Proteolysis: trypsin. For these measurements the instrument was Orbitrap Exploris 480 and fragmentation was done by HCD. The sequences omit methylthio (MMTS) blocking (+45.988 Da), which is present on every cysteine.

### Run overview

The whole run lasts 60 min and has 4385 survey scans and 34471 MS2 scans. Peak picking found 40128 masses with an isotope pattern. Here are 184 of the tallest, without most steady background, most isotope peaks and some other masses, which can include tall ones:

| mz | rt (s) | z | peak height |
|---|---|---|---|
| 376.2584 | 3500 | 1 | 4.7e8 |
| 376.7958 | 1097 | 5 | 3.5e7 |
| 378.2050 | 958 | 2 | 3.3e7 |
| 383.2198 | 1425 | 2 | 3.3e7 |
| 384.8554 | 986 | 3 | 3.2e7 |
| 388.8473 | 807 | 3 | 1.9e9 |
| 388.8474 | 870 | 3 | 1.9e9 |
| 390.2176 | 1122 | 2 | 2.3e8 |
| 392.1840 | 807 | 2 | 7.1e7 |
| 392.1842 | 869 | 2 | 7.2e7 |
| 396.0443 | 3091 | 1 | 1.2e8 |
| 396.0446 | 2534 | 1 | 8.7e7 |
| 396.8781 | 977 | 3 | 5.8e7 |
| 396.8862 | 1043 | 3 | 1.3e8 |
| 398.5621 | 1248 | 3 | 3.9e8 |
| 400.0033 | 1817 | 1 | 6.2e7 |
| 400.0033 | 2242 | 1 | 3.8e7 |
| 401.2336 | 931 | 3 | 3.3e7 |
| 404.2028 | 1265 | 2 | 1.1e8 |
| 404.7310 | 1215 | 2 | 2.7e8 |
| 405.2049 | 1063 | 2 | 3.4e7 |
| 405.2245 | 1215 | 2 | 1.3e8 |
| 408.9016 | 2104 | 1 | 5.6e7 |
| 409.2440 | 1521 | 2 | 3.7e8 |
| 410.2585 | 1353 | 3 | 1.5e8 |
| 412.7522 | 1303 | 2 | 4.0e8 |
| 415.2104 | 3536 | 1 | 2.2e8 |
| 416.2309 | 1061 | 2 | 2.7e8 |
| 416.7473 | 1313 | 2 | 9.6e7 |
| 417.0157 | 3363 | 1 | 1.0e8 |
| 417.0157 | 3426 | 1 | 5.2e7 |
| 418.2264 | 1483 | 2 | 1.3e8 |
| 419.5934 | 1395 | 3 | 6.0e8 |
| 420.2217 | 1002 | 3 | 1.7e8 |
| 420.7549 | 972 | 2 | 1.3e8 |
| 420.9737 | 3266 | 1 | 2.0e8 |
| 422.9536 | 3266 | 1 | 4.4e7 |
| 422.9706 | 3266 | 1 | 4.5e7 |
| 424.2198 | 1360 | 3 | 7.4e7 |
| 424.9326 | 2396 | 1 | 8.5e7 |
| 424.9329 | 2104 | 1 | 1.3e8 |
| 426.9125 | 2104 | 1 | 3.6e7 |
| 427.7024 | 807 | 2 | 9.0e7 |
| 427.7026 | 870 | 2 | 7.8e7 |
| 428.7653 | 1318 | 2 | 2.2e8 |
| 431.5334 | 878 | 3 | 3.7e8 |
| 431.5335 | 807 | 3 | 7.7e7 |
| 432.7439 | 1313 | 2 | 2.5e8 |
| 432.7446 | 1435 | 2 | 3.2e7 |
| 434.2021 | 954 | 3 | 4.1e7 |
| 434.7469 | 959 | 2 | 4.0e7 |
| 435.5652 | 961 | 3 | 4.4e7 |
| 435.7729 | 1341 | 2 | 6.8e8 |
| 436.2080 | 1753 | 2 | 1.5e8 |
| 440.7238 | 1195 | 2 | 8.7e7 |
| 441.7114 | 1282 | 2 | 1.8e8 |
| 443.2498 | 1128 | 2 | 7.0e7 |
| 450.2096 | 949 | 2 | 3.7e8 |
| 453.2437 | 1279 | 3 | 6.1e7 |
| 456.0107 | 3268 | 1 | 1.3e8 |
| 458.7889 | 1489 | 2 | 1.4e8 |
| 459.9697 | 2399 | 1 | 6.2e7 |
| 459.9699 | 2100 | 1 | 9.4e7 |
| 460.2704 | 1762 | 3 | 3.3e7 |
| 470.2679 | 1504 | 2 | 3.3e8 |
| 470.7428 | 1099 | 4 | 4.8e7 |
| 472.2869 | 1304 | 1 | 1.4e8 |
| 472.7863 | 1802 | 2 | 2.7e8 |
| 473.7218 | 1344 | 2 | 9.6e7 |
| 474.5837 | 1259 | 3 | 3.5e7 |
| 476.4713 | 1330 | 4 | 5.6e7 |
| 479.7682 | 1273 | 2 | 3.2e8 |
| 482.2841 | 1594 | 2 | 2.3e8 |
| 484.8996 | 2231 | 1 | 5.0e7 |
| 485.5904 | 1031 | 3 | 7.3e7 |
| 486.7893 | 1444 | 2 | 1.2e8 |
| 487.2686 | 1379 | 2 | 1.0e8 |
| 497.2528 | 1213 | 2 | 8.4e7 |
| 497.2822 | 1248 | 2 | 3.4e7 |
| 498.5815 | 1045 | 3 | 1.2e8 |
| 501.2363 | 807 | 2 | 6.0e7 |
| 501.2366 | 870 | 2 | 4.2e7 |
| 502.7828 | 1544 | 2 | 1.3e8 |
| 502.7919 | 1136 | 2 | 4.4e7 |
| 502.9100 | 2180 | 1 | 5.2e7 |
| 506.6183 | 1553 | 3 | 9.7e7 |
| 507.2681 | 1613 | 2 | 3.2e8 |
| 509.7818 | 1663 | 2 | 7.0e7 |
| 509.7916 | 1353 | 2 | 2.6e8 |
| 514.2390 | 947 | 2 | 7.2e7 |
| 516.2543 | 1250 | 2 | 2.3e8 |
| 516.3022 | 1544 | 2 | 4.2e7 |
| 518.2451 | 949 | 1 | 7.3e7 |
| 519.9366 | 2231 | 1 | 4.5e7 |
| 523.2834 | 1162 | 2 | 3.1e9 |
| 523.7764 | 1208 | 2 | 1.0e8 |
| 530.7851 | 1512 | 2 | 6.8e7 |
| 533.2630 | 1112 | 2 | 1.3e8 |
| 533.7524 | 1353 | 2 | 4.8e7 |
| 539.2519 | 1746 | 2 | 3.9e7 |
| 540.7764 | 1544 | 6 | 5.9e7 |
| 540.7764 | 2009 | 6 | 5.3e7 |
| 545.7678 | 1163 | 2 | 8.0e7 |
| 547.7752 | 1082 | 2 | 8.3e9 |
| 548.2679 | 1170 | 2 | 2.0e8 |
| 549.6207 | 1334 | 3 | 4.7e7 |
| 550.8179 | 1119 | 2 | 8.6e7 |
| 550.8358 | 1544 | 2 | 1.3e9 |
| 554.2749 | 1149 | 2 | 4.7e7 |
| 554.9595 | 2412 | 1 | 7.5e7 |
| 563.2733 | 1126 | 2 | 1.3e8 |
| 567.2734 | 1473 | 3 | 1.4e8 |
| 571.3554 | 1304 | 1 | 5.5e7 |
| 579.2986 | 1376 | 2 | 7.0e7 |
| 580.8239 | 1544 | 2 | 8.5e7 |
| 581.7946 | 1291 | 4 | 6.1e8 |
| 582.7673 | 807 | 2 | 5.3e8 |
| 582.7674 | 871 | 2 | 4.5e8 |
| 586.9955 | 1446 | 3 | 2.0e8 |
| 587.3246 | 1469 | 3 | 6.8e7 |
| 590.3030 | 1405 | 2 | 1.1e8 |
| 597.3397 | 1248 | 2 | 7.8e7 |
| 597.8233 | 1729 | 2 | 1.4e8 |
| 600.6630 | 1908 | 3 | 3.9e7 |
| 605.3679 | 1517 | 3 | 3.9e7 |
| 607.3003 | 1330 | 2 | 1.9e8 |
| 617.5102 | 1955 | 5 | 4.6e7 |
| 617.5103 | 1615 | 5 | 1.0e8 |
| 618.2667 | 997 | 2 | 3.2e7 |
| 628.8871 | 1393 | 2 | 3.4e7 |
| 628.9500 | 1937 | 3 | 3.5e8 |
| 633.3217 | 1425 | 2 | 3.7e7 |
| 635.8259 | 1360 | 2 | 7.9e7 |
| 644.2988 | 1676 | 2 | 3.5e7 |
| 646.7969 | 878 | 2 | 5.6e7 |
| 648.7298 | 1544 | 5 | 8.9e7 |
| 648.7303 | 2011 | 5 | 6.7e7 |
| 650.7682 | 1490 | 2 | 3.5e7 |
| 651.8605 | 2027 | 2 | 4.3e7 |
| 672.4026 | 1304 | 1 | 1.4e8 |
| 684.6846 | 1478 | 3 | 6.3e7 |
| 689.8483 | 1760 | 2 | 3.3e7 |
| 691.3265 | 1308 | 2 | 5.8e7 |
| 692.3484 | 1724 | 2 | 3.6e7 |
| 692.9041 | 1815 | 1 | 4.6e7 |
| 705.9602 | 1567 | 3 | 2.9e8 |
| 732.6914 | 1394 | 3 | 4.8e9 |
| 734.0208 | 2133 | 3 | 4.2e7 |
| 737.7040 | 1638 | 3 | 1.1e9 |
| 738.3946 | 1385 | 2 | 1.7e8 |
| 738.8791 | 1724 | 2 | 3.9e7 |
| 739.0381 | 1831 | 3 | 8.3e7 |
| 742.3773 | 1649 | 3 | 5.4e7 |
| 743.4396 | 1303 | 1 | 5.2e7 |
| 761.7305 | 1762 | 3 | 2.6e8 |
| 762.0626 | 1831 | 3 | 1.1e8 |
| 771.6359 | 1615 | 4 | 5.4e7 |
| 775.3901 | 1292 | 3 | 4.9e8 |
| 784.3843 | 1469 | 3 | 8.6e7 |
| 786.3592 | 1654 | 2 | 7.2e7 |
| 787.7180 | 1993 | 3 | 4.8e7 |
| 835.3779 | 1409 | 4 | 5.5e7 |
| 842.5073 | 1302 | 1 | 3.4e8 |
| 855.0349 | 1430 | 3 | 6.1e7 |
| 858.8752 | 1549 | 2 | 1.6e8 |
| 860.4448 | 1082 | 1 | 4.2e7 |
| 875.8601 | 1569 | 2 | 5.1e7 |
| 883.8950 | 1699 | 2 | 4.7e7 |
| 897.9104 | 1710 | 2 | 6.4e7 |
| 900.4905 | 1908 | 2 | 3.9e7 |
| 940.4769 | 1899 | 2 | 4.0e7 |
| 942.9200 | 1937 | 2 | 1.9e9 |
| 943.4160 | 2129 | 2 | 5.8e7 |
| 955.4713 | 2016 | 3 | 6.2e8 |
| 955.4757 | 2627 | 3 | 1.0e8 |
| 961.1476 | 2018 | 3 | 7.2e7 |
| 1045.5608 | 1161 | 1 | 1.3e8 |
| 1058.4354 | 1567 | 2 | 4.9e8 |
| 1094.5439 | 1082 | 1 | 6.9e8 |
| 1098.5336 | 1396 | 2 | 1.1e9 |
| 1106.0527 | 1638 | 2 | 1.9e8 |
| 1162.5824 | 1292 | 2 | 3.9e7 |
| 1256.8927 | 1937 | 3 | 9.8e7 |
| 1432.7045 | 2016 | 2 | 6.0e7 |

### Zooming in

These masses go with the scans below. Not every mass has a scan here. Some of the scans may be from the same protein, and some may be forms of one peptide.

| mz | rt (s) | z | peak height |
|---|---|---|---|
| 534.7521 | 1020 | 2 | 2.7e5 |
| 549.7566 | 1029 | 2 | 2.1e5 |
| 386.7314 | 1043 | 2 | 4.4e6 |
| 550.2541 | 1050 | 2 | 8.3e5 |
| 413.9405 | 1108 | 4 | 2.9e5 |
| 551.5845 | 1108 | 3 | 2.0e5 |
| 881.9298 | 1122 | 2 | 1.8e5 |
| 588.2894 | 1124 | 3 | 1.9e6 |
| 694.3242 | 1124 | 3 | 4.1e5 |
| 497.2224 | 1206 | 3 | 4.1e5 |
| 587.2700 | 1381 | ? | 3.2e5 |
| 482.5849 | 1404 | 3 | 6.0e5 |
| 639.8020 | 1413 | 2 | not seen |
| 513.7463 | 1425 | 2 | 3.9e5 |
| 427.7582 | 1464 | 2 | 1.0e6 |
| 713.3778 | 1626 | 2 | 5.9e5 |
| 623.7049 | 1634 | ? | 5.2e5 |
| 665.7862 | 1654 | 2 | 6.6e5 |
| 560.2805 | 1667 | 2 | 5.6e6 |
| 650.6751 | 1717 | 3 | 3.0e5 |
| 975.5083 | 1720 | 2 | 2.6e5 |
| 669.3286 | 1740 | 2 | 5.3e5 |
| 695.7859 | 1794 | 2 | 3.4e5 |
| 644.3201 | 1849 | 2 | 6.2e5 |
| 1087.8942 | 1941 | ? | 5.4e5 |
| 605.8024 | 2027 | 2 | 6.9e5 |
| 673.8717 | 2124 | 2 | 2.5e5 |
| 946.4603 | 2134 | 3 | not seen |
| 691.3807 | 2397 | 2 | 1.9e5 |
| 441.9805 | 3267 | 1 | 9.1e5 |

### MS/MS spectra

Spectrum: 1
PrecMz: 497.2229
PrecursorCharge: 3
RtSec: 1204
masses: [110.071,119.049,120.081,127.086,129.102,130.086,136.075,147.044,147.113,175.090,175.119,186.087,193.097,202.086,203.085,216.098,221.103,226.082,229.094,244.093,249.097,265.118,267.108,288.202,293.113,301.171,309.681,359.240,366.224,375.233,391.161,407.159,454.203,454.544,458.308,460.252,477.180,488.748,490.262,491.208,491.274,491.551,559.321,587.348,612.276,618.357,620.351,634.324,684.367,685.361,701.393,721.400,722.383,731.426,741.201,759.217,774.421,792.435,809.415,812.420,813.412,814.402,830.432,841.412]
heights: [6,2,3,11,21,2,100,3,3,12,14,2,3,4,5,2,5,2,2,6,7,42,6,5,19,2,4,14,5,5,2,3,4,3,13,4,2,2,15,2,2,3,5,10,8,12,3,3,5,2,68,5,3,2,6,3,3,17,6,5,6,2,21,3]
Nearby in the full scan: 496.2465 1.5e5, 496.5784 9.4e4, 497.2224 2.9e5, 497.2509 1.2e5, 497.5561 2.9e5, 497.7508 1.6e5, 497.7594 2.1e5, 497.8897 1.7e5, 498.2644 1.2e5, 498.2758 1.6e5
Assigned peaks: y1 +R = 175.119, y3 +LS = 375.233, y4 +D = 490.262, y5 +K = 618.357, y5 2+ = 309.681, y6 2+ +I = 366.224, y11 2+ = 612.276, b2 +EH = 267.108, b7 = 759.217, y5-NH3 2+ = 301.171, b2-H2O = 249.097, b5-H2O = 477.180, b7-H2O = 741.201, parent-NH3 3+ = 491.551, Imm-H = 110.071
Best hit: EHGGNCDIKDLSR, firm, 99%
Further peaks fit a co-eluting peptide: YENEVALR [z=2] - y2 = 288.202, b2 = 293.113, y3 = 359.240, y4 = 458.308, y5 = 587.348, y6 = 701.393, y7 = 830.432

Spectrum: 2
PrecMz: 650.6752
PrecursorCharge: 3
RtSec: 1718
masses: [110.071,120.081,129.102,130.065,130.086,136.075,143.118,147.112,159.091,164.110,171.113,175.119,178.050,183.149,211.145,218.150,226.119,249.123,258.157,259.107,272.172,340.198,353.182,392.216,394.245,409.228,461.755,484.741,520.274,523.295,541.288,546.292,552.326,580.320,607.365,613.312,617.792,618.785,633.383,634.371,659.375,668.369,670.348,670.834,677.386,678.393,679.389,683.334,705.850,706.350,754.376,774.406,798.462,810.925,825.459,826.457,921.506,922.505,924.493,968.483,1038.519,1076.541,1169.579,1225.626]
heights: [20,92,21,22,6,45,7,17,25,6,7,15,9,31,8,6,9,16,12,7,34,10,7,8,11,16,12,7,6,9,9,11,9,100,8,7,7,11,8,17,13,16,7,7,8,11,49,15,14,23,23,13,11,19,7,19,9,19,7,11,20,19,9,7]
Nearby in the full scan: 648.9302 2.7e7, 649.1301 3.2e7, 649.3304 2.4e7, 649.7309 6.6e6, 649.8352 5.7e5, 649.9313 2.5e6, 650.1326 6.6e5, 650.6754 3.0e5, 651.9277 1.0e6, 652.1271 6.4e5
Assigned peaks: y1 +K = 147.112, y4 +SAS = 392.216, y5 +Q = 520.274, y6 +Y = 683.334, y7 +A = 754.376, y9 +GI = 924.493, y11 +GG = 1038.519, y12 +M = 1169.579, y14 2+ +GI = 670.348, y15 2+ +A = 705.850, b8 = 668.369, y1-H2O = 129.102, y1-NH3 = 130.086, b4-NH3 = 353.182, b6-NH3 = 523.295, Imm-Y = 136.075, y15 2+ isotope = 706.350
Best hit: QAAVLGAGIMGGGIAYQSASK, firm, 99%

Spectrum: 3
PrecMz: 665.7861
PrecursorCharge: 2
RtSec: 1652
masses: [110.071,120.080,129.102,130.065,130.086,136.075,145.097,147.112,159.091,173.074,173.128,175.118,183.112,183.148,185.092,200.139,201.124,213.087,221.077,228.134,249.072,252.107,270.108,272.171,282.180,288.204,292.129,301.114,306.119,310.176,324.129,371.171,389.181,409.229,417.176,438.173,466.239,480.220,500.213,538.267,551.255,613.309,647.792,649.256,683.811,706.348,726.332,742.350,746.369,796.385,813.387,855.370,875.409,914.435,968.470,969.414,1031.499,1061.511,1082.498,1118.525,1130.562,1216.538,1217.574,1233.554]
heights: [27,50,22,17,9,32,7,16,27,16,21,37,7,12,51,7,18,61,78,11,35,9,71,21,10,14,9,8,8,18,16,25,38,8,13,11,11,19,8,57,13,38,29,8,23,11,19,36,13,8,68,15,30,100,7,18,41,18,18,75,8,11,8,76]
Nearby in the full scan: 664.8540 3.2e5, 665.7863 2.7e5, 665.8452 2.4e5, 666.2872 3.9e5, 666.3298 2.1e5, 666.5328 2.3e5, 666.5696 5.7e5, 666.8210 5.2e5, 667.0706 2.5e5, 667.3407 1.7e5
Assigned peaks: y1 +K = 147.112, y2 +Y = 310.176, y4 +PM = 538.267, y6 +GM = 726.332, y7 +E = 855.370, y8 +N = 969.414, y9 +L = 1082.498, b2 +CV = 249.072, y1-H2O = 129.102, y1-NH3 = 130.086, a2 = 221.077, Imm-Y = 136.075
Best hit: CVLNEGMPMYK, firm, 99%

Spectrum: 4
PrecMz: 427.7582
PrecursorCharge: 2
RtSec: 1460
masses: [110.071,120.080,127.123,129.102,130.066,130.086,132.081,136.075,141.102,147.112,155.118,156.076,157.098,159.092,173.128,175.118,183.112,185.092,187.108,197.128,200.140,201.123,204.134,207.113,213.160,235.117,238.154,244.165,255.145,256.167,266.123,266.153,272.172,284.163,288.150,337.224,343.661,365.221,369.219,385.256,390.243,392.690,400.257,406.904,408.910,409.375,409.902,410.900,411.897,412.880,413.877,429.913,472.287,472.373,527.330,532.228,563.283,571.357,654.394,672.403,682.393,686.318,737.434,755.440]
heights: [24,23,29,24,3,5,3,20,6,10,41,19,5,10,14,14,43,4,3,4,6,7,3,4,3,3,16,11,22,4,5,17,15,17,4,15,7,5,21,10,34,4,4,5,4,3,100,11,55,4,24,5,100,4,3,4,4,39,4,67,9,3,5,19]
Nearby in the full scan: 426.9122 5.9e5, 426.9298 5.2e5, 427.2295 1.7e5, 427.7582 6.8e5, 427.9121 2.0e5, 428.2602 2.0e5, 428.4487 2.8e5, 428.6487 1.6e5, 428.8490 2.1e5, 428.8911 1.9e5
Assigned peaks: y1 +R = 175.118, y2 +P = 272.172, y3 +L = 385.256, y5 +AA = 527.330, y7 +ID = 755.440, b2 +VI = 213.160, y2-NH3 = 255.145, y7-H2O = 737.434, y7-H2O 2+ = 369.219
Best hit: VIDAALPR, good, 90%

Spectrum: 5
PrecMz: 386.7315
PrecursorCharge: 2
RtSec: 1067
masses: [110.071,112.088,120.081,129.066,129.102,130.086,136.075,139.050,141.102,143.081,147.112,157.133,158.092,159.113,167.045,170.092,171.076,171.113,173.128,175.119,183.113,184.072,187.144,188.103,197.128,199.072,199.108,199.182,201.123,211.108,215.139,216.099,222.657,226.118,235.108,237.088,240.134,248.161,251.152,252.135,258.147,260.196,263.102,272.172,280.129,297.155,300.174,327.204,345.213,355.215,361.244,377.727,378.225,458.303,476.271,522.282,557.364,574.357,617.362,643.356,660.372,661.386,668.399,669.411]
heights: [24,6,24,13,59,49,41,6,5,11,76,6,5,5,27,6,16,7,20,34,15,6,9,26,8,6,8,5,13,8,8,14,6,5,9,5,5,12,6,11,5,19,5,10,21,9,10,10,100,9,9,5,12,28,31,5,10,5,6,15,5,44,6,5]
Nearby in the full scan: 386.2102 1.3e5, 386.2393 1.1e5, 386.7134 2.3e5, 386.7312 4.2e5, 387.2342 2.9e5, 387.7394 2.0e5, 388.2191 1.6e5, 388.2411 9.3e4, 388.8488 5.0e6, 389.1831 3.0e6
Assigned peaks: y1 +K = 147.112, y2 +T = 248.161, y3 +P = 345.213, y4 +I = 458.303, y5 +V = 557.364, b2 +NT = 216.099, y1-H2O = 129.102, y1-NH3 = 130.086, y3-H2O = 327.204, b2-NH3 = 199.072, b3-H2O = 297.155, a2 = 188.103, parent-H2O 2+ = 377.727, parent-NH3 2+ = 378.225
Best hit: NTVIPTK, good, 85%; something else, speculative, 15%

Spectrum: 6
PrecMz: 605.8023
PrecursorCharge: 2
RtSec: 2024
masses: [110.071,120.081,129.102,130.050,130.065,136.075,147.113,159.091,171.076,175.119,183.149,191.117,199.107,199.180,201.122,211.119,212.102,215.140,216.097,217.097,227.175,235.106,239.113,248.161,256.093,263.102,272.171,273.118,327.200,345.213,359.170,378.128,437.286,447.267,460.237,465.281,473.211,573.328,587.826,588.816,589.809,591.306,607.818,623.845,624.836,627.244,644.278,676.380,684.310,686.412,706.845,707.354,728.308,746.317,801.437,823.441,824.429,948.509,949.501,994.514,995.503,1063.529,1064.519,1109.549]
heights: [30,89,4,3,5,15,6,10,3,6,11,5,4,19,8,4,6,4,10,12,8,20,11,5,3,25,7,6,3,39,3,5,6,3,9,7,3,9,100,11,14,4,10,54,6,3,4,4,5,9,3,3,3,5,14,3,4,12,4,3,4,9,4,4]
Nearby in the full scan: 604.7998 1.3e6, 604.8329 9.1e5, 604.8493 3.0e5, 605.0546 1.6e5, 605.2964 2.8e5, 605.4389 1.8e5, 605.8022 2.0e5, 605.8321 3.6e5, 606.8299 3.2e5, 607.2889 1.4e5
Assigned peaks: y1 +K = 147.113, y2 +T = 248.161, y3 +P = 345.213, y4 +D = 460.237, y5 +L = 573.328, y6 +I = 686.412, y7 +D = 801.437, y8 +F = 948.509, y9 +D = 1063.529, b2 +FD = 263.102, y1-H2O = 129.102, y3-H2O = 327.200, a2 = 235.106, DFD internal = 378.128, Imm-F = 120.081
Best hit: FDFDILDPTK, firm, 99%

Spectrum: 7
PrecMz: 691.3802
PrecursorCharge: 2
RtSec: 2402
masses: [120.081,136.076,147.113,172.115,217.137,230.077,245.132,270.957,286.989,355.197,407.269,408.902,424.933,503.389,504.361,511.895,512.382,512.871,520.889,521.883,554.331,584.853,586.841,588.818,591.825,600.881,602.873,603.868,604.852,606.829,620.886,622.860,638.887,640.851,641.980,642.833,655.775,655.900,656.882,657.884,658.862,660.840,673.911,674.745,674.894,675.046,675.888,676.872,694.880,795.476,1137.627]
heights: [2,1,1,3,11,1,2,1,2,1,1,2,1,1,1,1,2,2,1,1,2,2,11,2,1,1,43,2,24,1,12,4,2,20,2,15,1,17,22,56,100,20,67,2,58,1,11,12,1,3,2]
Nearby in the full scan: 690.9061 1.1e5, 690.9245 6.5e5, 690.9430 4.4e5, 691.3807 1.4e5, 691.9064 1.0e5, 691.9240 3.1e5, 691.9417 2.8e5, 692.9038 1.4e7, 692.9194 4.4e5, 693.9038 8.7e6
Assigned peaks: y1 +K = 147.113, y3 +FL = 407.269, y4 +F = 554.331, y6 +LQ = 795.476, y9 +DNI = 1137.627, b2 +MI = 245.132, a2 = 217.137, Imm-F = 120.081
Best hit: MIDNILQFFLK, tentative, 40%; something else, tentative, 60%

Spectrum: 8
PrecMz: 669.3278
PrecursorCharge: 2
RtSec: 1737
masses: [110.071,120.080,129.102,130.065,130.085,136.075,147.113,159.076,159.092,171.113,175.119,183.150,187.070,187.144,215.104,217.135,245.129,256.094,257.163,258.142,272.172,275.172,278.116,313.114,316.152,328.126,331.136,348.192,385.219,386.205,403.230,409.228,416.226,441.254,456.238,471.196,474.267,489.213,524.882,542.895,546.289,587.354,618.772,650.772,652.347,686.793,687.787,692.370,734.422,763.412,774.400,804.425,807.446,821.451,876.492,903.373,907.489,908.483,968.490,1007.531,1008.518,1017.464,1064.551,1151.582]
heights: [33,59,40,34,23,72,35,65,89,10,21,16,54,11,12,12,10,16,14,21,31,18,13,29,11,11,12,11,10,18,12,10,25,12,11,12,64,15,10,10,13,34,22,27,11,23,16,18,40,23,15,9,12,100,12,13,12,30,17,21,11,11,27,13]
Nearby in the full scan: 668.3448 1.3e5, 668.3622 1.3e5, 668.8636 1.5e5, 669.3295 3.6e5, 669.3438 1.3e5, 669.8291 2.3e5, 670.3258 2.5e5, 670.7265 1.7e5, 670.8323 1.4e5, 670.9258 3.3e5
Assigned peaks: y1 +K = 147.113, y2 +Q = 275.172, y3 +Q = 403.230, y4 +A = 474.267, y5 +I = 587.354, y6 +F = 734.422, y7 +S = 821.451, y8 +W = 1007.531, y9 +G = 1064.551, y10 +S = 1151.582, b2 +DA = 187.070, y1-H2O = 129.102, y1-NH3 = 130.085, y2-H2O = 257.163, y2-NH3 = 258.142, y3-H2O = 385.219, y3-NH3 = 386.205, y7-NH3 = 804.425, b3-H2O = 256.094, b4-H2O = 313.114, a2 = 159.076, SFI internal = 348.192, Imm-F = 120.080, Imm-W = 159.092
Best hit: DASGWSFIAQQK, firm, 99%

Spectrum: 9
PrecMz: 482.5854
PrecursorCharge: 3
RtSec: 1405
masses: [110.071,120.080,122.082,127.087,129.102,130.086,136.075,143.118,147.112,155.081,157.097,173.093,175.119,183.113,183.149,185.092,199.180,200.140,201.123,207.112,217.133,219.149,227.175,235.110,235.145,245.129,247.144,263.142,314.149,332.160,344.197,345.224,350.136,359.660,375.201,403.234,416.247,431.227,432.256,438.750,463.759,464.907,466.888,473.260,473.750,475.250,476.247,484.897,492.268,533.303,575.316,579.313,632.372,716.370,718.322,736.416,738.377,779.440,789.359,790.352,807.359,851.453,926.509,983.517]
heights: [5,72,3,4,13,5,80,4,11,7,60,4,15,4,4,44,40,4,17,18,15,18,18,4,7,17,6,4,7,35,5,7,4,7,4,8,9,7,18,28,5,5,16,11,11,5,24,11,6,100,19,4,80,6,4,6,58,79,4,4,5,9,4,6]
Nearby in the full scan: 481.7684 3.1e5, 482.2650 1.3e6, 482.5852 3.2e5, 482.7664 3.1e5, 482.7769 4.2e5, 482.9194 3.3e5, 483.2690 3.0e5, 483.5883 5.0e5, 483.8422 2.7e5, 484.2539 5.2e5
Assigned peaks: y1 +K = 147.112, y4 +PTA = 416.247, y6 +YH = 716.370, y8 +PL = 926.509, y8 2+ = 463.759, y9 +G = 983.517, y9 2+ = 492.268, b2 +YA = 235.110, b3 +D = 350.136, y1-H2O = 129.102, y1-NH3 = 130.086, y2-H2O = 200.140, y2-NH3 = 201.123, a2 = 207.112, Imm-H = 110.071, Imm-Y = 136.075
Best hit: YADLGPLYHPTAK, firm, 98%

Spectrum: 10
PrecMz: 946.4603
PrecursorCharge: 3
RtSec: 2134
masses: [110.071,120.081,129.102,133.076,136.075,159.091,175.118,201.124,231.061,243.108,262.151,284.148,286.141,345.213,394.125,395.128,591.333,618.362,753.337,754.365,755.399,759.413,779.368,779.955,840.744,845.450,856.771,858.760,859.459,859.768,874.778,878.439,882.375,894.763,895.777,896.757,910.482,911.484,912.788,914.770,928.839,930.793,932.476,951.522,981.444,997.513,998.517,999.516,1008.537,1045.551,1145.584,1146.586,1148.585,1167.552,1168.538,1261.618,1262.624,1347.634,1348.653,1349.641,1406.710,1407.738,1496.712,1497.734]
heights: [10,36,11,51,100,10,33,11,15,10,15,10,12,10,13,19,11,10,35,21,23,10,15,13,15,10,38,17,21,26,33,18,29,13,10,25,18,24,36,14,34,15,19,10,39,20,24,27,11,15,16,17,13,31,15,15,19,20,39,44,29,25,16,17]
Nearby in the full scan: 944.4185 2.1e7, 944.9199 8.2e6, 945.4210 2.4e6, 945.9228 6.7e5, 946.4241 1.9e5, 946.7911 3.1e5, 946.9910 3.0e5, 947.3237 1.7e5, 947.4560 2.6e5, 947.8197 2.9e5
Assigned peaks: y1 +R = 175.118, y6 = 753.337, y7 +E = 882.375, y8 +V = 981.444, y10 +SV = 1167.552, b3 +EGV = 286.141, y11-H2O = 1262.624, Imm-F = 120.081
Best hit: EGVITVEEGTGLENELSVVEGMQFDR, tentative, 60%; something else, tentative, 40%

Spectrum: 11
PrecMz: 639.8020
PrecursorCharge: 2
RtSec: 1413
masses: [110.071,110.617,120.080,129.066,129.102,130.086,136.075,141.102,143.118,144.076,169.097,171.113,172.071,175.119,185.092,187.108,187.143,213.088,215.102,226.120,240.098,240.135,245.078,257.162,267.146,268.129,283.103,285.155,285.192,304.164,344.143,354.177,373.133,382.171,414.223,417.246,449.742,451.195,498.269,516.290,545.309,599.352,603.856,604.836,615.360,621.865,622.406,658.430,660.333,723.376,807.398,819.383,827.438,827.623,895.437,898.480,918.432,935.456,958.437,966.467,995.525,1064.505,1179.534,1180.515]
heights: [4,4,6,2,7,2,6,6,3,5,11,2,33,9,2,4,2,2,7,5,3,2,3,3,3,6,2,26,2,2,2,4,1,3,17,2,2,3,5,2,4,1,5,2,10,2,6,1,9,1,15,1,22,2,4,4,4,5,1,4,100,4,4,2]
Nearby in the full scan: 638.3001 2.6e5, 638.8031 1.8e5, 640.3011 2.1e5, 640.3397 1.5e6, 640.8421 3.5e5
Assigned peaks: y1 +R = 175.119, y2 +E = 304.164, y3 +L = 417.246, y4 +Q = 545.309, y5 +D = 660.333, y6 +F = 807.398, y7 +Q = 935.456, y8 +E = 1064.505, y9 +D = 1179.534, b2 +VD = 215.102, b3 +E = 344.143, y7-NH3 = 918.432, a2 = 187.108, Imm-F = 120.080
Best hit: VDEQFDQLER, firm, 99%

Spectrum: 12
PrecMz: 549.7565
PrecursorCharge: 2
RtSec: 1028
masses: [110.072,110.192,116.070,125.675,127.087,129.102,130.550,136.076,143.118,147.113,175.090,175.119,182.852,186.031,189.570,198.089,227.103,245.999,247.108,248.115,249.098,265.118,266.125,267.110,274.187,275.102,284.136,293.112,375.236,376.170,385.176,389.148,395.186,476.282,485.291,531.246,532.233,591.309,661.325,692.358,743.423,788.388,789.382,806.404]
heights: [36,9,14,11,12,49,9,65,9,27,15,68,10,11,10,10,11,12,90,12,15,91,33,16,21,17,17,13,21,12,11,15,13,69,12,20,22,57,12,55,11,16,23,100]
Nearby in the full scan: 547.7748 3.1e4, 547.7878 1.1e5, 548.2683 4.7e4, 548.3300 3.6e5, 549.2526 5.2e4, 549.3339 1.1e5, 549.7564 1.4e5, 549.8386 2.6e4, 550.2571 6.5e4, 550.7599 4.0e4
Assigned peaks: y1 +R = 175.119, y2 +V = 274.187, y3 +T = 375.236, y4 +T = 476.282, y5 +D = 591.309, y6 +T = 692.358, y7 +N = 806.404, b2 +EY = 293.112, y7-H2O = 788.388, y7-NH3 2+ = 395.186, b2-H2O = 275.102, b3-H2O = 389.148, a2 = 265.118, Imm-Y = 136.076
Best hit: EYNTDTTVR, firm, 99%

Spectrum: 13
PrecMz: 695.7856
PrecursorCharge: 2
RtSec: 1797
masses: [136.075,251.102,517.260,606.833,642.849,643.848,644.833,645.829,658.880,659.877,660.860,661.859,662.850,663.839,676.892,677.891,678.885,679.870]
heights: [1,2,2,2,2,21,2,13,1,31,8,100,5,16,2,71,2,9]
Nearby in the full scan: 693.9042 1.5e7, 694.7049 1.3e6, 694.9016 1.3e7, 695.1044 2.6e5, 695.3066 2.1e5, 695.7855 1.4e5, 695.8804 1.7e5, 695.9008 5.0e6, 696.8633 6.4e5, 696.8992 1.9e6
Assigned peaks: y5 = 517.260, a2 = 251.102, Imm-Y = 136.075
Best hit: DYECVAFPGTDK, tentative, 60%; something else, tentative, 40%

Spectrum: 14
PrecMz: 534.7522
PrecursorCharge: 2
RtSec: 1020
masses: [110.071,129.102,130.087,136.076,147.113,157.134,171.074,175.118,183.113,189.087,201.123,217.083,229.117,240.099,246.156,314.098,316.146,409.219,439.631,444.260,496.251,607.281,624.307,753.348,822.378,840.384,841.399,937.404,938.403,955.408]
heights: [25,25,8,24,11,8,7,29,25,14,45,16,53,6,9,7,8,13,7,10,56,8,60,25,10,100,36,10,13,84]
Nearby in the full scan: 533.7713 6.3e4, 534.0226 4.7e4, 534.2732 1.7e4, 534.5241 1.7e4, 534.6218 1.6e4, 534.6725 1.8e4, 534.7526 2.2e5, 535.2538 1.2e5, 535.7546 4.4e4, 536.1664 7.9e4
Assigned peaks: y1 +R = 175.118, y2 +A = 246.156, y3 +Y = 409.219, y4 +S = 496.251, y5 +Q = 624.307, y6 +E = 753.348, y7 +S = 840.384, y8 +D = 955.408, b2 +LD = 229.117, b3 +S = 316.146, y5-NH3 = 607.281, y7-H2O = 822.378, y8-H2O = 937.404, a2 = 201.123, SE-CO internal = 189.087, SE internal = 217.083, Imm-Y = 136.076
Best hit: LDSEQSYAR, firm, 99%

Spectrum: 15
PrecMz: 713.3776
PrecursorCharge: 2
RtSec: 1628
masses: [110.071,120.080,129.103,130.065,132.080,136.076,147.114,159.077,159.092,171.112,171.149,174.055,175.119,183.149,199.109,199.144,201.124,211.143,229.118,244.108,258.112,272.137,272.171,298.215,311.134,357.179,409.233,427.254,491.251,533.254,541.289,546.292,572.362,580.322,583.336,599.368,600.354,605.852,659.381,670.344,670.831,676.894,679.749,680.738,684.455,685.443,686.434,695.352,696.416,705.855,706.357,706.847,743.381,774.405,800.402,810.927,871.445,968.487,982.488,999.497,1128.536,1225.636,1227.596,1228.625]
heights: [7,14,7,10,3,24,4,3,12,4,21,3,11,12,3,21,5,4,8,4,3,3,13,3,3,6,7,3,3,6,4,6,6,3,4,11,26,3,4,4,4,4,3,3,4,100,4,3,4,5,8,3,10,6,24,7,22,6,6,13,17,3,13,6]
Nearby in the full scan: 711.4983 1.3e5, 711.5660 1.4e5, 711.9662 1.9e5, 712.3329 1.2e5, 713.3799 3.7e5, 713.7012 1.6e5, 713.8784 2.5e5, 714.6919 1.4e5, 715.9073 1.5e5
Assigned peaks: y1 +R = 175.119, y6 = 743.381, y7 +G = 800.402, y8 +A = 871.445, y9 +Q = 999.497, y10 +E = 1128.536, y11 +V = 1227.596, b2 +VV = 199.144, b3 +V = 298.215, b4 +E = 427.254, y2-H2O = 272.137, y9-H2O 2+ = 491.251, a2 = 171.149, Imm-W = 159.092
Best hit: VVVEQAGPLGWDR, firm, 99%

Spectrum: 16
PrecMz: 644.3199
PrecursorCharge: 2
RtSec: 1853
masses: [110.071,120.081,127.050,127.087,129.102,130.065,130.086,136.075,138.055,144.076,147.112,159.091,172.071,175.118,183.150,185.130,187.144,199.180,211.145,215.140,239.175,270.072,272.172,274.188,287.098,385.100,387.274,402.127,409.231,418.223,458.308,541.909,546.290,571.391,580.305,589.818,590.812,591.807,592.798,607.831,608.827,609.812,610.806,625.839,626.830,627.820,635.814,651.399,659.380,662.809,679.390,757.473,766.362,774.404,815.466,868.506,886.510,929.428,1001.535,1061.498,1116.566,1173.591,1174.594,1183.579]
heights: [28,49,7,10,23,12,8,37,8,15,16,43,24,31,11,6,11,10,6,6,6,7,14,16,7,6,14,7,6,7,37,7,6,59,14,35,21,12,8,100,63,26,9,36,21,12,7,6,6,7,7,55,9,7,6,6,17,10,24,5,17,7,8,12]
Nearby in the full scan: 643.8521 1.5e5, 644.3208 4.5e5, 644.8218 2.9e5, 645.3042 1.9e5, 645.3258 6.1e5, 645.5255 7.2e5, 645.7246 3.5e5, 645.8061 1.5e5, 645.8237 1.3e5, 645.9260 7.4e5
Assigned peaks: y1 +R = 175.118, y2 +V = 274.188, y3 +I = 387.274, y4 +A = 458.308, y5 +L = 571.391, y6 +W = 757.473, y7 +E = 886.510, y8 +D = 1001.535, y9 +D = 1116.566, y10 +G = 1173.591, b2 +NG = 172.071, b3 +D = 287.098, b4 +D = 402.127, y7-H2O = 868.506, b3-NH3 = 270.072, b4-NH3 = 385.100, a2 = 144.076, parent-NH3 2+ = 635.814, Imm-W = 159.091, y10 isotope = 1174.594
Best hit: NGDDEWLAIVR, firm, 99%

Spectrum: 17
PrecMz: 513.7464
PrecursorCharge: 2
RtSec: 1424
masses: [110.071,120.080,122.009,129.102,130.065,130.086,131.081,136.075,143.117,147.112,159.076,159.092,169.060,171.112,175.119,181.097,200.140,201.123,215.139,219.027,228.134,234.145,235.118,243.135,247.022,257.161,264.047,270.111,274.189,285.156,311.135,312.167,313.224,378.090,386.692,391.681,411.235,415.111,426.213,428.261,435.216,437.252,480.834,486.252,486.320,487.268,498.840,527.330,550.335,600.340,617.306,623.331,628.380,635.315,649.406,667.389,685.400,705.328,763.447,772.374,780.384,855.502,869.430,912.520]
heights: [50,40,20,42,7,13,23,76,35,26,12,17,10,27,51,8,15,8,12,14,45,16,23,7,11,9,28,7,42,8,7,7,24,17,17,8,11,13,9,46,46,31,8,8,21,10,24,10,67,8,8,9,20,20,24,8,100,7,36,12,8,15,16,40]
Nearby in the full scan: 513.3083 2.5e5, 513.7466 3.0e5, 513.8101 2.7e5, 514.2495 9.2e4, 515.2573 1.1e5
Assigned peaks: y1 +R = 175.119, y2 +V = 274.189, y3 +Y = 437.252, y4 +L = 550.335, y5 +V = 649.406, y6 +N = 763.447, b2 +CN = 264.047, b3 +N = 378.090, y2-NH3 = 257.161, b2-NH3 = 247.022, a1 = 122.009, Imm-Y = 136.075
Best hit: CNNVLYVR, firm, 99%

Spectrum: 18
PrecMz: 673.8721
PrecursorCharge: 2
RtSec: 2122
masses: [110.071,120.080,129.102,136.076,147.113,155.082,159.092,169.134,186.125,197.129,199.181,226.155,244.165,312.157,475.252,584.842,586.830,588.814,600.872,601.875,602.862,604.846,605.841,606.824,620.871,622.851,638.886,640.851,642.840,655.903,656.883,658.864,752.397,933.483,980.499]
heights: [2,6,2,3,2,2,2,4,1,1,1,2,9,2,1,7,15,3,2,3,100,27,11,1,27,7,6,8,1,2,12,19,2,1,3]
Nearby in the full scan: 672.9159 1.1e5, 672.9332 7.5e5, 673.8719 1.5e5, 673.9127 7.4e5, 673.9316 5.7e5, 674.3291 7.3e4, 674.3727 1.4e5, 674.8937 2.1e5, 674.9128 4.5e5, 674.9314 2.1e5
Assigned peaks: y1 +K = 147.113, y2 +P = 244.165, y6 = 752.397, y8 +DL = 980.499, y10 2+ +PV = 588.814, y1-H2O = 129.102, y2-H2O = 226.155, Imm-F = 120.080
Best hit: LGPVDLFVFDPK, good, 90%

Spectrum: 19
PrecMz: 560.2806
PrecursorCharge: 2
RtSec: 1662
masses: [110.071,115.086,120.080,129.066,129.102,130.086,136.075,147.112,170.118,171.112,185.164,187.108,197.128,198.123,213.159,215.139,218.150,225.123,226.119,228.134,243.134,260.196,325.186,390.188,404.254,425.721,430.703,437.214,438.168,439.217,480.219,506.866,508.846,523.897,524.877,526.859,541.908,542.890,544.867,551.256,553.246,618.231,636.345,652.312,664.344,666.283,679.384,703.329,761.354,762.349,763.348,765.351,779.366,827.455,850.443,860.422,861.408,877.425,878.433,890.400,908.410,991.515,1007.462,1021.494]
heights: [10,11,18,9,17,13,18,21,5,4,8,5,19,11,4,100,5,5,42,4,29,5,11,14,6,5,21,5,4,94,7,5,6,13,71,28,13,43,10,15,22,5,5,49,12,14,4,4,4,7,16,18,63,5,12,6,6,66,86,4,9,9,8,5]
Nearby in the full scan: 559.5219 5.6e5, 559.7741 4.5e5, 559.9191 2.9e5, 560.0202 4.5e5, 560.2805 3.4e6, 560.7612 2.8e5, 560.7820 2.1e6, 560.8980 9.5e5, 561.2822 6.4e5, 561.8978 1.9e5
Assigned peaks: y1 +K = 147.112, y2 +L = 260.196, y4 +GS = 404.254, y5 +C = 553.246, y6 +V = 652.312, y8 +PQ = 877.425, y8 2+ = 439.217, b2 +EI = 243.134, y1-H2O = 129.102, y1-NH3 = 130.086, y7-NH3 = 763.348, y8-NH3 2+ = 430.703, b2-H2O = 225.123, a2 = 215.139, PQV internal = 325.186, PQVCGS internal = 618.231
Best hit: EIPQVCGSLK, firm, 99%

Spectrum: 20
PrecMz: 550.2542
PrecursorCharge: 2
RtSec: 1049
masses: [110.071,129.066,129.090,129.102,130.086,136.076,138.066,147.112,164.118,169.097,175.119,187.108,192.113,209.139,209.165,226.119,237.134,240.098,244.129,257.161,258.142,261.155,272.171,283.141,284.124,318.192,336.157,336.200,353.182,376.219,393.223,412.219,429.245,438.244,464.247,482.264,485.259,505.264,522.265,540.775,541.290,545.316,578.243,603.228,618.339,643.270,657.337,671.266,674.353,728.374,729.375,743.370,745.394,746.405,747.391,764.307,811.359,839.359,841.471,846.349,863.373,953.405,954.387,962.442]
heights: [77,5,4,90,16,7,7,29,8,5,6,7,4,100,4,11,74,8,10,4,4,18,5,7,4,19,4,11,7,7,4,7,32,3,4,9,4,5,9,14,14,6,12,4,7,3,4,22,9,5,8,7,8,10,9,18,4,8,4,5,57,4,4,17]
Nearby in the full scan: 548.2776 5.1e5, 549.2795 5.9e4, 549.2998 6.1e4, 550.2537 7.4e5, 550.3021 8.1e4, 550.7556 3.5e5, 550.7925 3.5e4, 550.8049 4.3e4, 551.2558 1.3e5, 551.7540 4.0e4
Assigned peaks: y1 +K = 147.112, y2 +N = 261.155, y4 +PA = 429.245, y5 +C = 578.243, y7 +GE = 764.307, y8 +V = 863.373, y9 +V = 962.442, b2 +HV = 237.134, b3 +V = 336.200, b4 +G = 393.223, b5 +E = 522.265, b6 +C = 671.266, b8 +PA = 839.359, y1-H2O = 129.102, y1-NH3 = 130.086, y2-NH3 = 244.129, y4-NH3 = 412.219, y8-NH3 = 846.349, b3-H2O = 318.192, a2 = 209.139, a6 = 643.270, a8 = 811.359, PA internal = 169.097, PAN internal = 283.141, Imm-H = 110.071
Best hit: HVVGECPANK, firm, 99%

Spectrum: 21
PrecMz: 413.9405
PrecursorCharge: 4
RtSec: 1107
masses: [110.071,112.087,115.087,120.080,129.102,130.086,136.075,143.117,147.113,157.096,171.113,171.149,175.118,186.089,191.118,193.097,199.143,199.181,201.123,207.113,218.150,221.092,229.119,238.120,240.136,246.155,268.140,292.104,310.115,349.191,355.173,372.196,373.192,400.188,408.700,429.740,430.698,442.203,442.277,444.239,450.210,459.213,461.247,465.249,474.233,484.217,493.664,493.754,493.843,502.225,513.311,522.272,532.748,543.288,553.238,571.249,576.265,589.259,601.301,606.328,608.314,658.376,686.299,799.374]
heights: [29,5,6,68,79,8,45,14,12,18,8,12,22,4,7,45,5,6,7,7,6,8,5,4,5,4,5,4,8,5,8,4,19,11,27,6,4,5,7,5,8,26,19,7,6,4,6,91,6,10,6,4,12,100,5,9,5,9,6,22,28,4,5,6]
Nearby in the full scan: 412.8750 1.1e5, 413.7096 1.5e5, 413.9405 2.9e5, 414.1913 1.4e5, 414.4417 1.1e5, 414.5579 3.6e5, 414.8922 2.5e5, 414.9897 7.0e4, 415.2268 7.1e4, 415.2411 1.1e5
Assigned peaks: y1 +R = 175.118, y2 +A = 246.155, y4 +SQ = 461.247, y5 +F = 608.314, y6 2+ +H = 373.192, y7 2+ +D = 430.698, y8 2+ +G = 459.213, y9 2+ +F = 532.748, y10 2+ +S = 576.265, b4 = 502.225, b5 +S = 589.259, y8-H2O 2+ = 450.210, b2-H2O = 268.140, b3-H2O = 355.173, b4-H2O = 484.217, b5-H2O = 571.249, a4 = 474.233, GDH internal = 310.115, Imm-H = 110.071, Imm-R-NH3 = 112.087, Imm-F = 120.080
Best hit: ERSESFGDHFSQAR, firm, 99%

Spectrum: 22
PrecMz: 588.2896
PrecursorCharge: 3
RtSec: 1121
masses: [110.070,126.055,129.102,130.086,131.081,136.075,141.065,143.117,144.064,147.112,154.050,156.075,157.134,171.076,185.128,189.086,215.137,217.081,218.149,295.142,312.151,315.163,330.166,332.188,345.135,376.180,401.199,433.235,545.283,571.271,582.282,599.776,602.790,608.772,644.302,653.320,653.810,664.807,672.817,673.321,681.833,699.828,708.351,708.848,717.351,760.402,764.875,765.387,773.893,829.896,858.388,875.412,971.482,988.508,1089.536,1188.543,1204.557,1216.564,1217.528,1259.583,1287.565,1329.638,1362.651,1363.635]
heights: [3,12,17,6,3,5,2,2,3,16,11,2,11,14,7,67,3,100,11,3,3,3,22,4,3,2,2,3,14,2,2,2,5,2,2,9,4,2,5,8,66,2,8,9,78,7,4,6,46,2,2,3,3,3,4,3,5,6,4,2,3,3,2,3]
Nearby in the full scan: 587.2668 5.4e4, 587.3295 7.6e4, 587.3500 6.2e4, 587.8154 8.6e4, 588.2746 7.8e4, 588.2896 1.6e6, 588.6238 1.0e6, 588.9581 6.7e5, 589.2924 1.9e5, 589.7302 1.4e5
Assigned peaks: y1 +K = 147.112, y2 +A = 218.149, y3 +N = 332.188, y4 +T = 433.235, y7 +RGN = 760.402, y9 +LD = 988.508, y10 2+ +T = 545.283, y11 2+ +D = 602.790, y12 2+ +T = 653.320, y13 +G = 1362.651, y13 2+ = 681.833, y14 2+ +A = 717.351, y15 2+ +L = 773.893, b2 +SE = 217.081, b3 +L = 330.166, b4 +A = 401.199, b12 = 1216.564, y1-H2O = 129.102, y1-NH3 = 130.086, y3-NH3 = 315.163, y9-NH3 = 971.482, y13-H2O 2+ = 672.817, y13-NH3 2+ = 673.321, y14-H2O 2+ = 708.351, y14-NH3 2+ = 708.848, y15-H2O 2+ = 764.875, y15-NH3 2+ = 765.387, y16-NH3 2+ = 829.896, b3-H2O = 312.151, b11-H2O 2+ = 571.271, a2 = 189.086, parent-H2O 3+ = 582.282, LA-CO internal = 157.134, LA internal = 185.128, TL internal = 215.137
Best hit: SELAGTDTLDRGNTNAK, firm, 99%

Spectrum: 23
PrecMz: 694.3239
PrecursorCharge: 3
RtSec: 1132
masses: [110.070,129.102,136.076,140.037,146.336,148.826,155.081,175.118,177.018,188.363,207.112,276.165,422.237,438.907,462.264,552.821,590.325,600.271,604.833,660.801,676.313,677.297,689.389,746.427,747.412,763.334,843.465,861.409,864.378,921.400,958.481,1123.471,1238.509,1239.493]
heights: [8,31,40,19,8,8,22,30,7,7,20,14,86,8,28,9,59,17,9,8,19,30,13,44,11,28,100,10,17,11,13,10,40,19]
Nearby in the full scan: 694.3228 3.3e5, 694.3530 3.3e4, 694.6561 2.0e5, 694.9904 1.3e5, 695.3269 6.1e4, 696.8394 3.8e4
Assigned peaks: y1 +R = 175.118, y2 +T = 276.165, y4 +SV = 462.264, y5 +Q = 590.325, y6 +V = 689.389, y8 +PG = 843.465, y8 2+ = 422.237, y9 +D = 958.481, b6 = 600.271, b7 +Y = 763.334, b8 +T = 864.378, b9 +G = 921.400, PG internal = 155.081, Imm-Y = 136.076
Best hit: KANGNDYTGAEDPGVQSVTR isolated at M+2, good, 90%

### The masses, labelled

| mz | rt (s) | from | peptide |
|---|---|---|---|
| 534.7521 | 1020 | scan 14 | LDSEQSYAR |
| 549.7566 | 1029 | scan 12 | EYNTDTTVR |
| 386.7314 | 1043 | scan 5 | NTVIPTK |
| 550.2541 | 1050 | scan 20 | HVVGECPANK |
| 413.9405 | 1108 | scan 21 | ERSESFGDHFSQAR |
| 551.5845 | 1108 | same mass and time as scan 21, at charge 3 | ERSESFGDHFSQAR |
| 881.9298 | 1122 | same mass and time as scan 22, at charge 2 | SELAGTDTLDRGNTNAK |
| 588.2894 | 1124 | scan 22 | SELAGTDTLDRGNTNAK |
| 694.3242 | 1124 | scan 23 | KANGNDYTGAEDPGVQSVTR isolated at M+2 |
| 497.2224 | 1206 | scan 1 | EHGGNCDIKDLSR |
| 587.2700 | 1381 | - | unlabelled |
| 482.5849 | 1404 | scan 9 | YADLGPLYHPTAK |
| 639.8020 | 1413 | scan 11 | VDEQFDQLER |
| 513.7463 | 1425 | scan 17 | CNNVLYVR |
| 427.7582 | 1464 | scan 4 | VIDAALPR |
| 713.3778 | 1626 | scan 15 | VVVEQAGPLGWDR |
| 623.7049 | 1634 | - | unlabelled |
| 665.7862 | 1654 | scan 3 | CVLNEGMPMYK |
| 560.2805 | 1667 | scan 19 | EIPQVCGSLK |
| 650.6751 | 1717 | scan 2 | QAAVLGAGIMGGGIAYQSASK |
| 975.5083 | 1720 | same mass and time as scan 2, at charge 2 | QAAVLGAGIMGGGIAYQSASK |
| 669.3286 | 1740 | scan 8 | DASGWSFIAQQK |
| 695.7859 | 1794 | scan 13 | DYECVAFPGTDK (uncertain) |
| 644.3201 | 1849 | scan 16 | NGDDEWLAIVR |
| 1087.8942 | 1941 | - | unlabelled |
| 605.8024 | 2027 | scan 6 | FDFDILDPTK |
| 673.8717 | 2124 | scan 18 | LGPVDLFVFDPK |
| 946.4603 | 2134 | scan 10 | EGVITVEEGTGLENELSVVEGMQFDR (uncertain) |
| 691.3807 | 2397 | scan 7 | MIDNILQFFLK (only a guess) |
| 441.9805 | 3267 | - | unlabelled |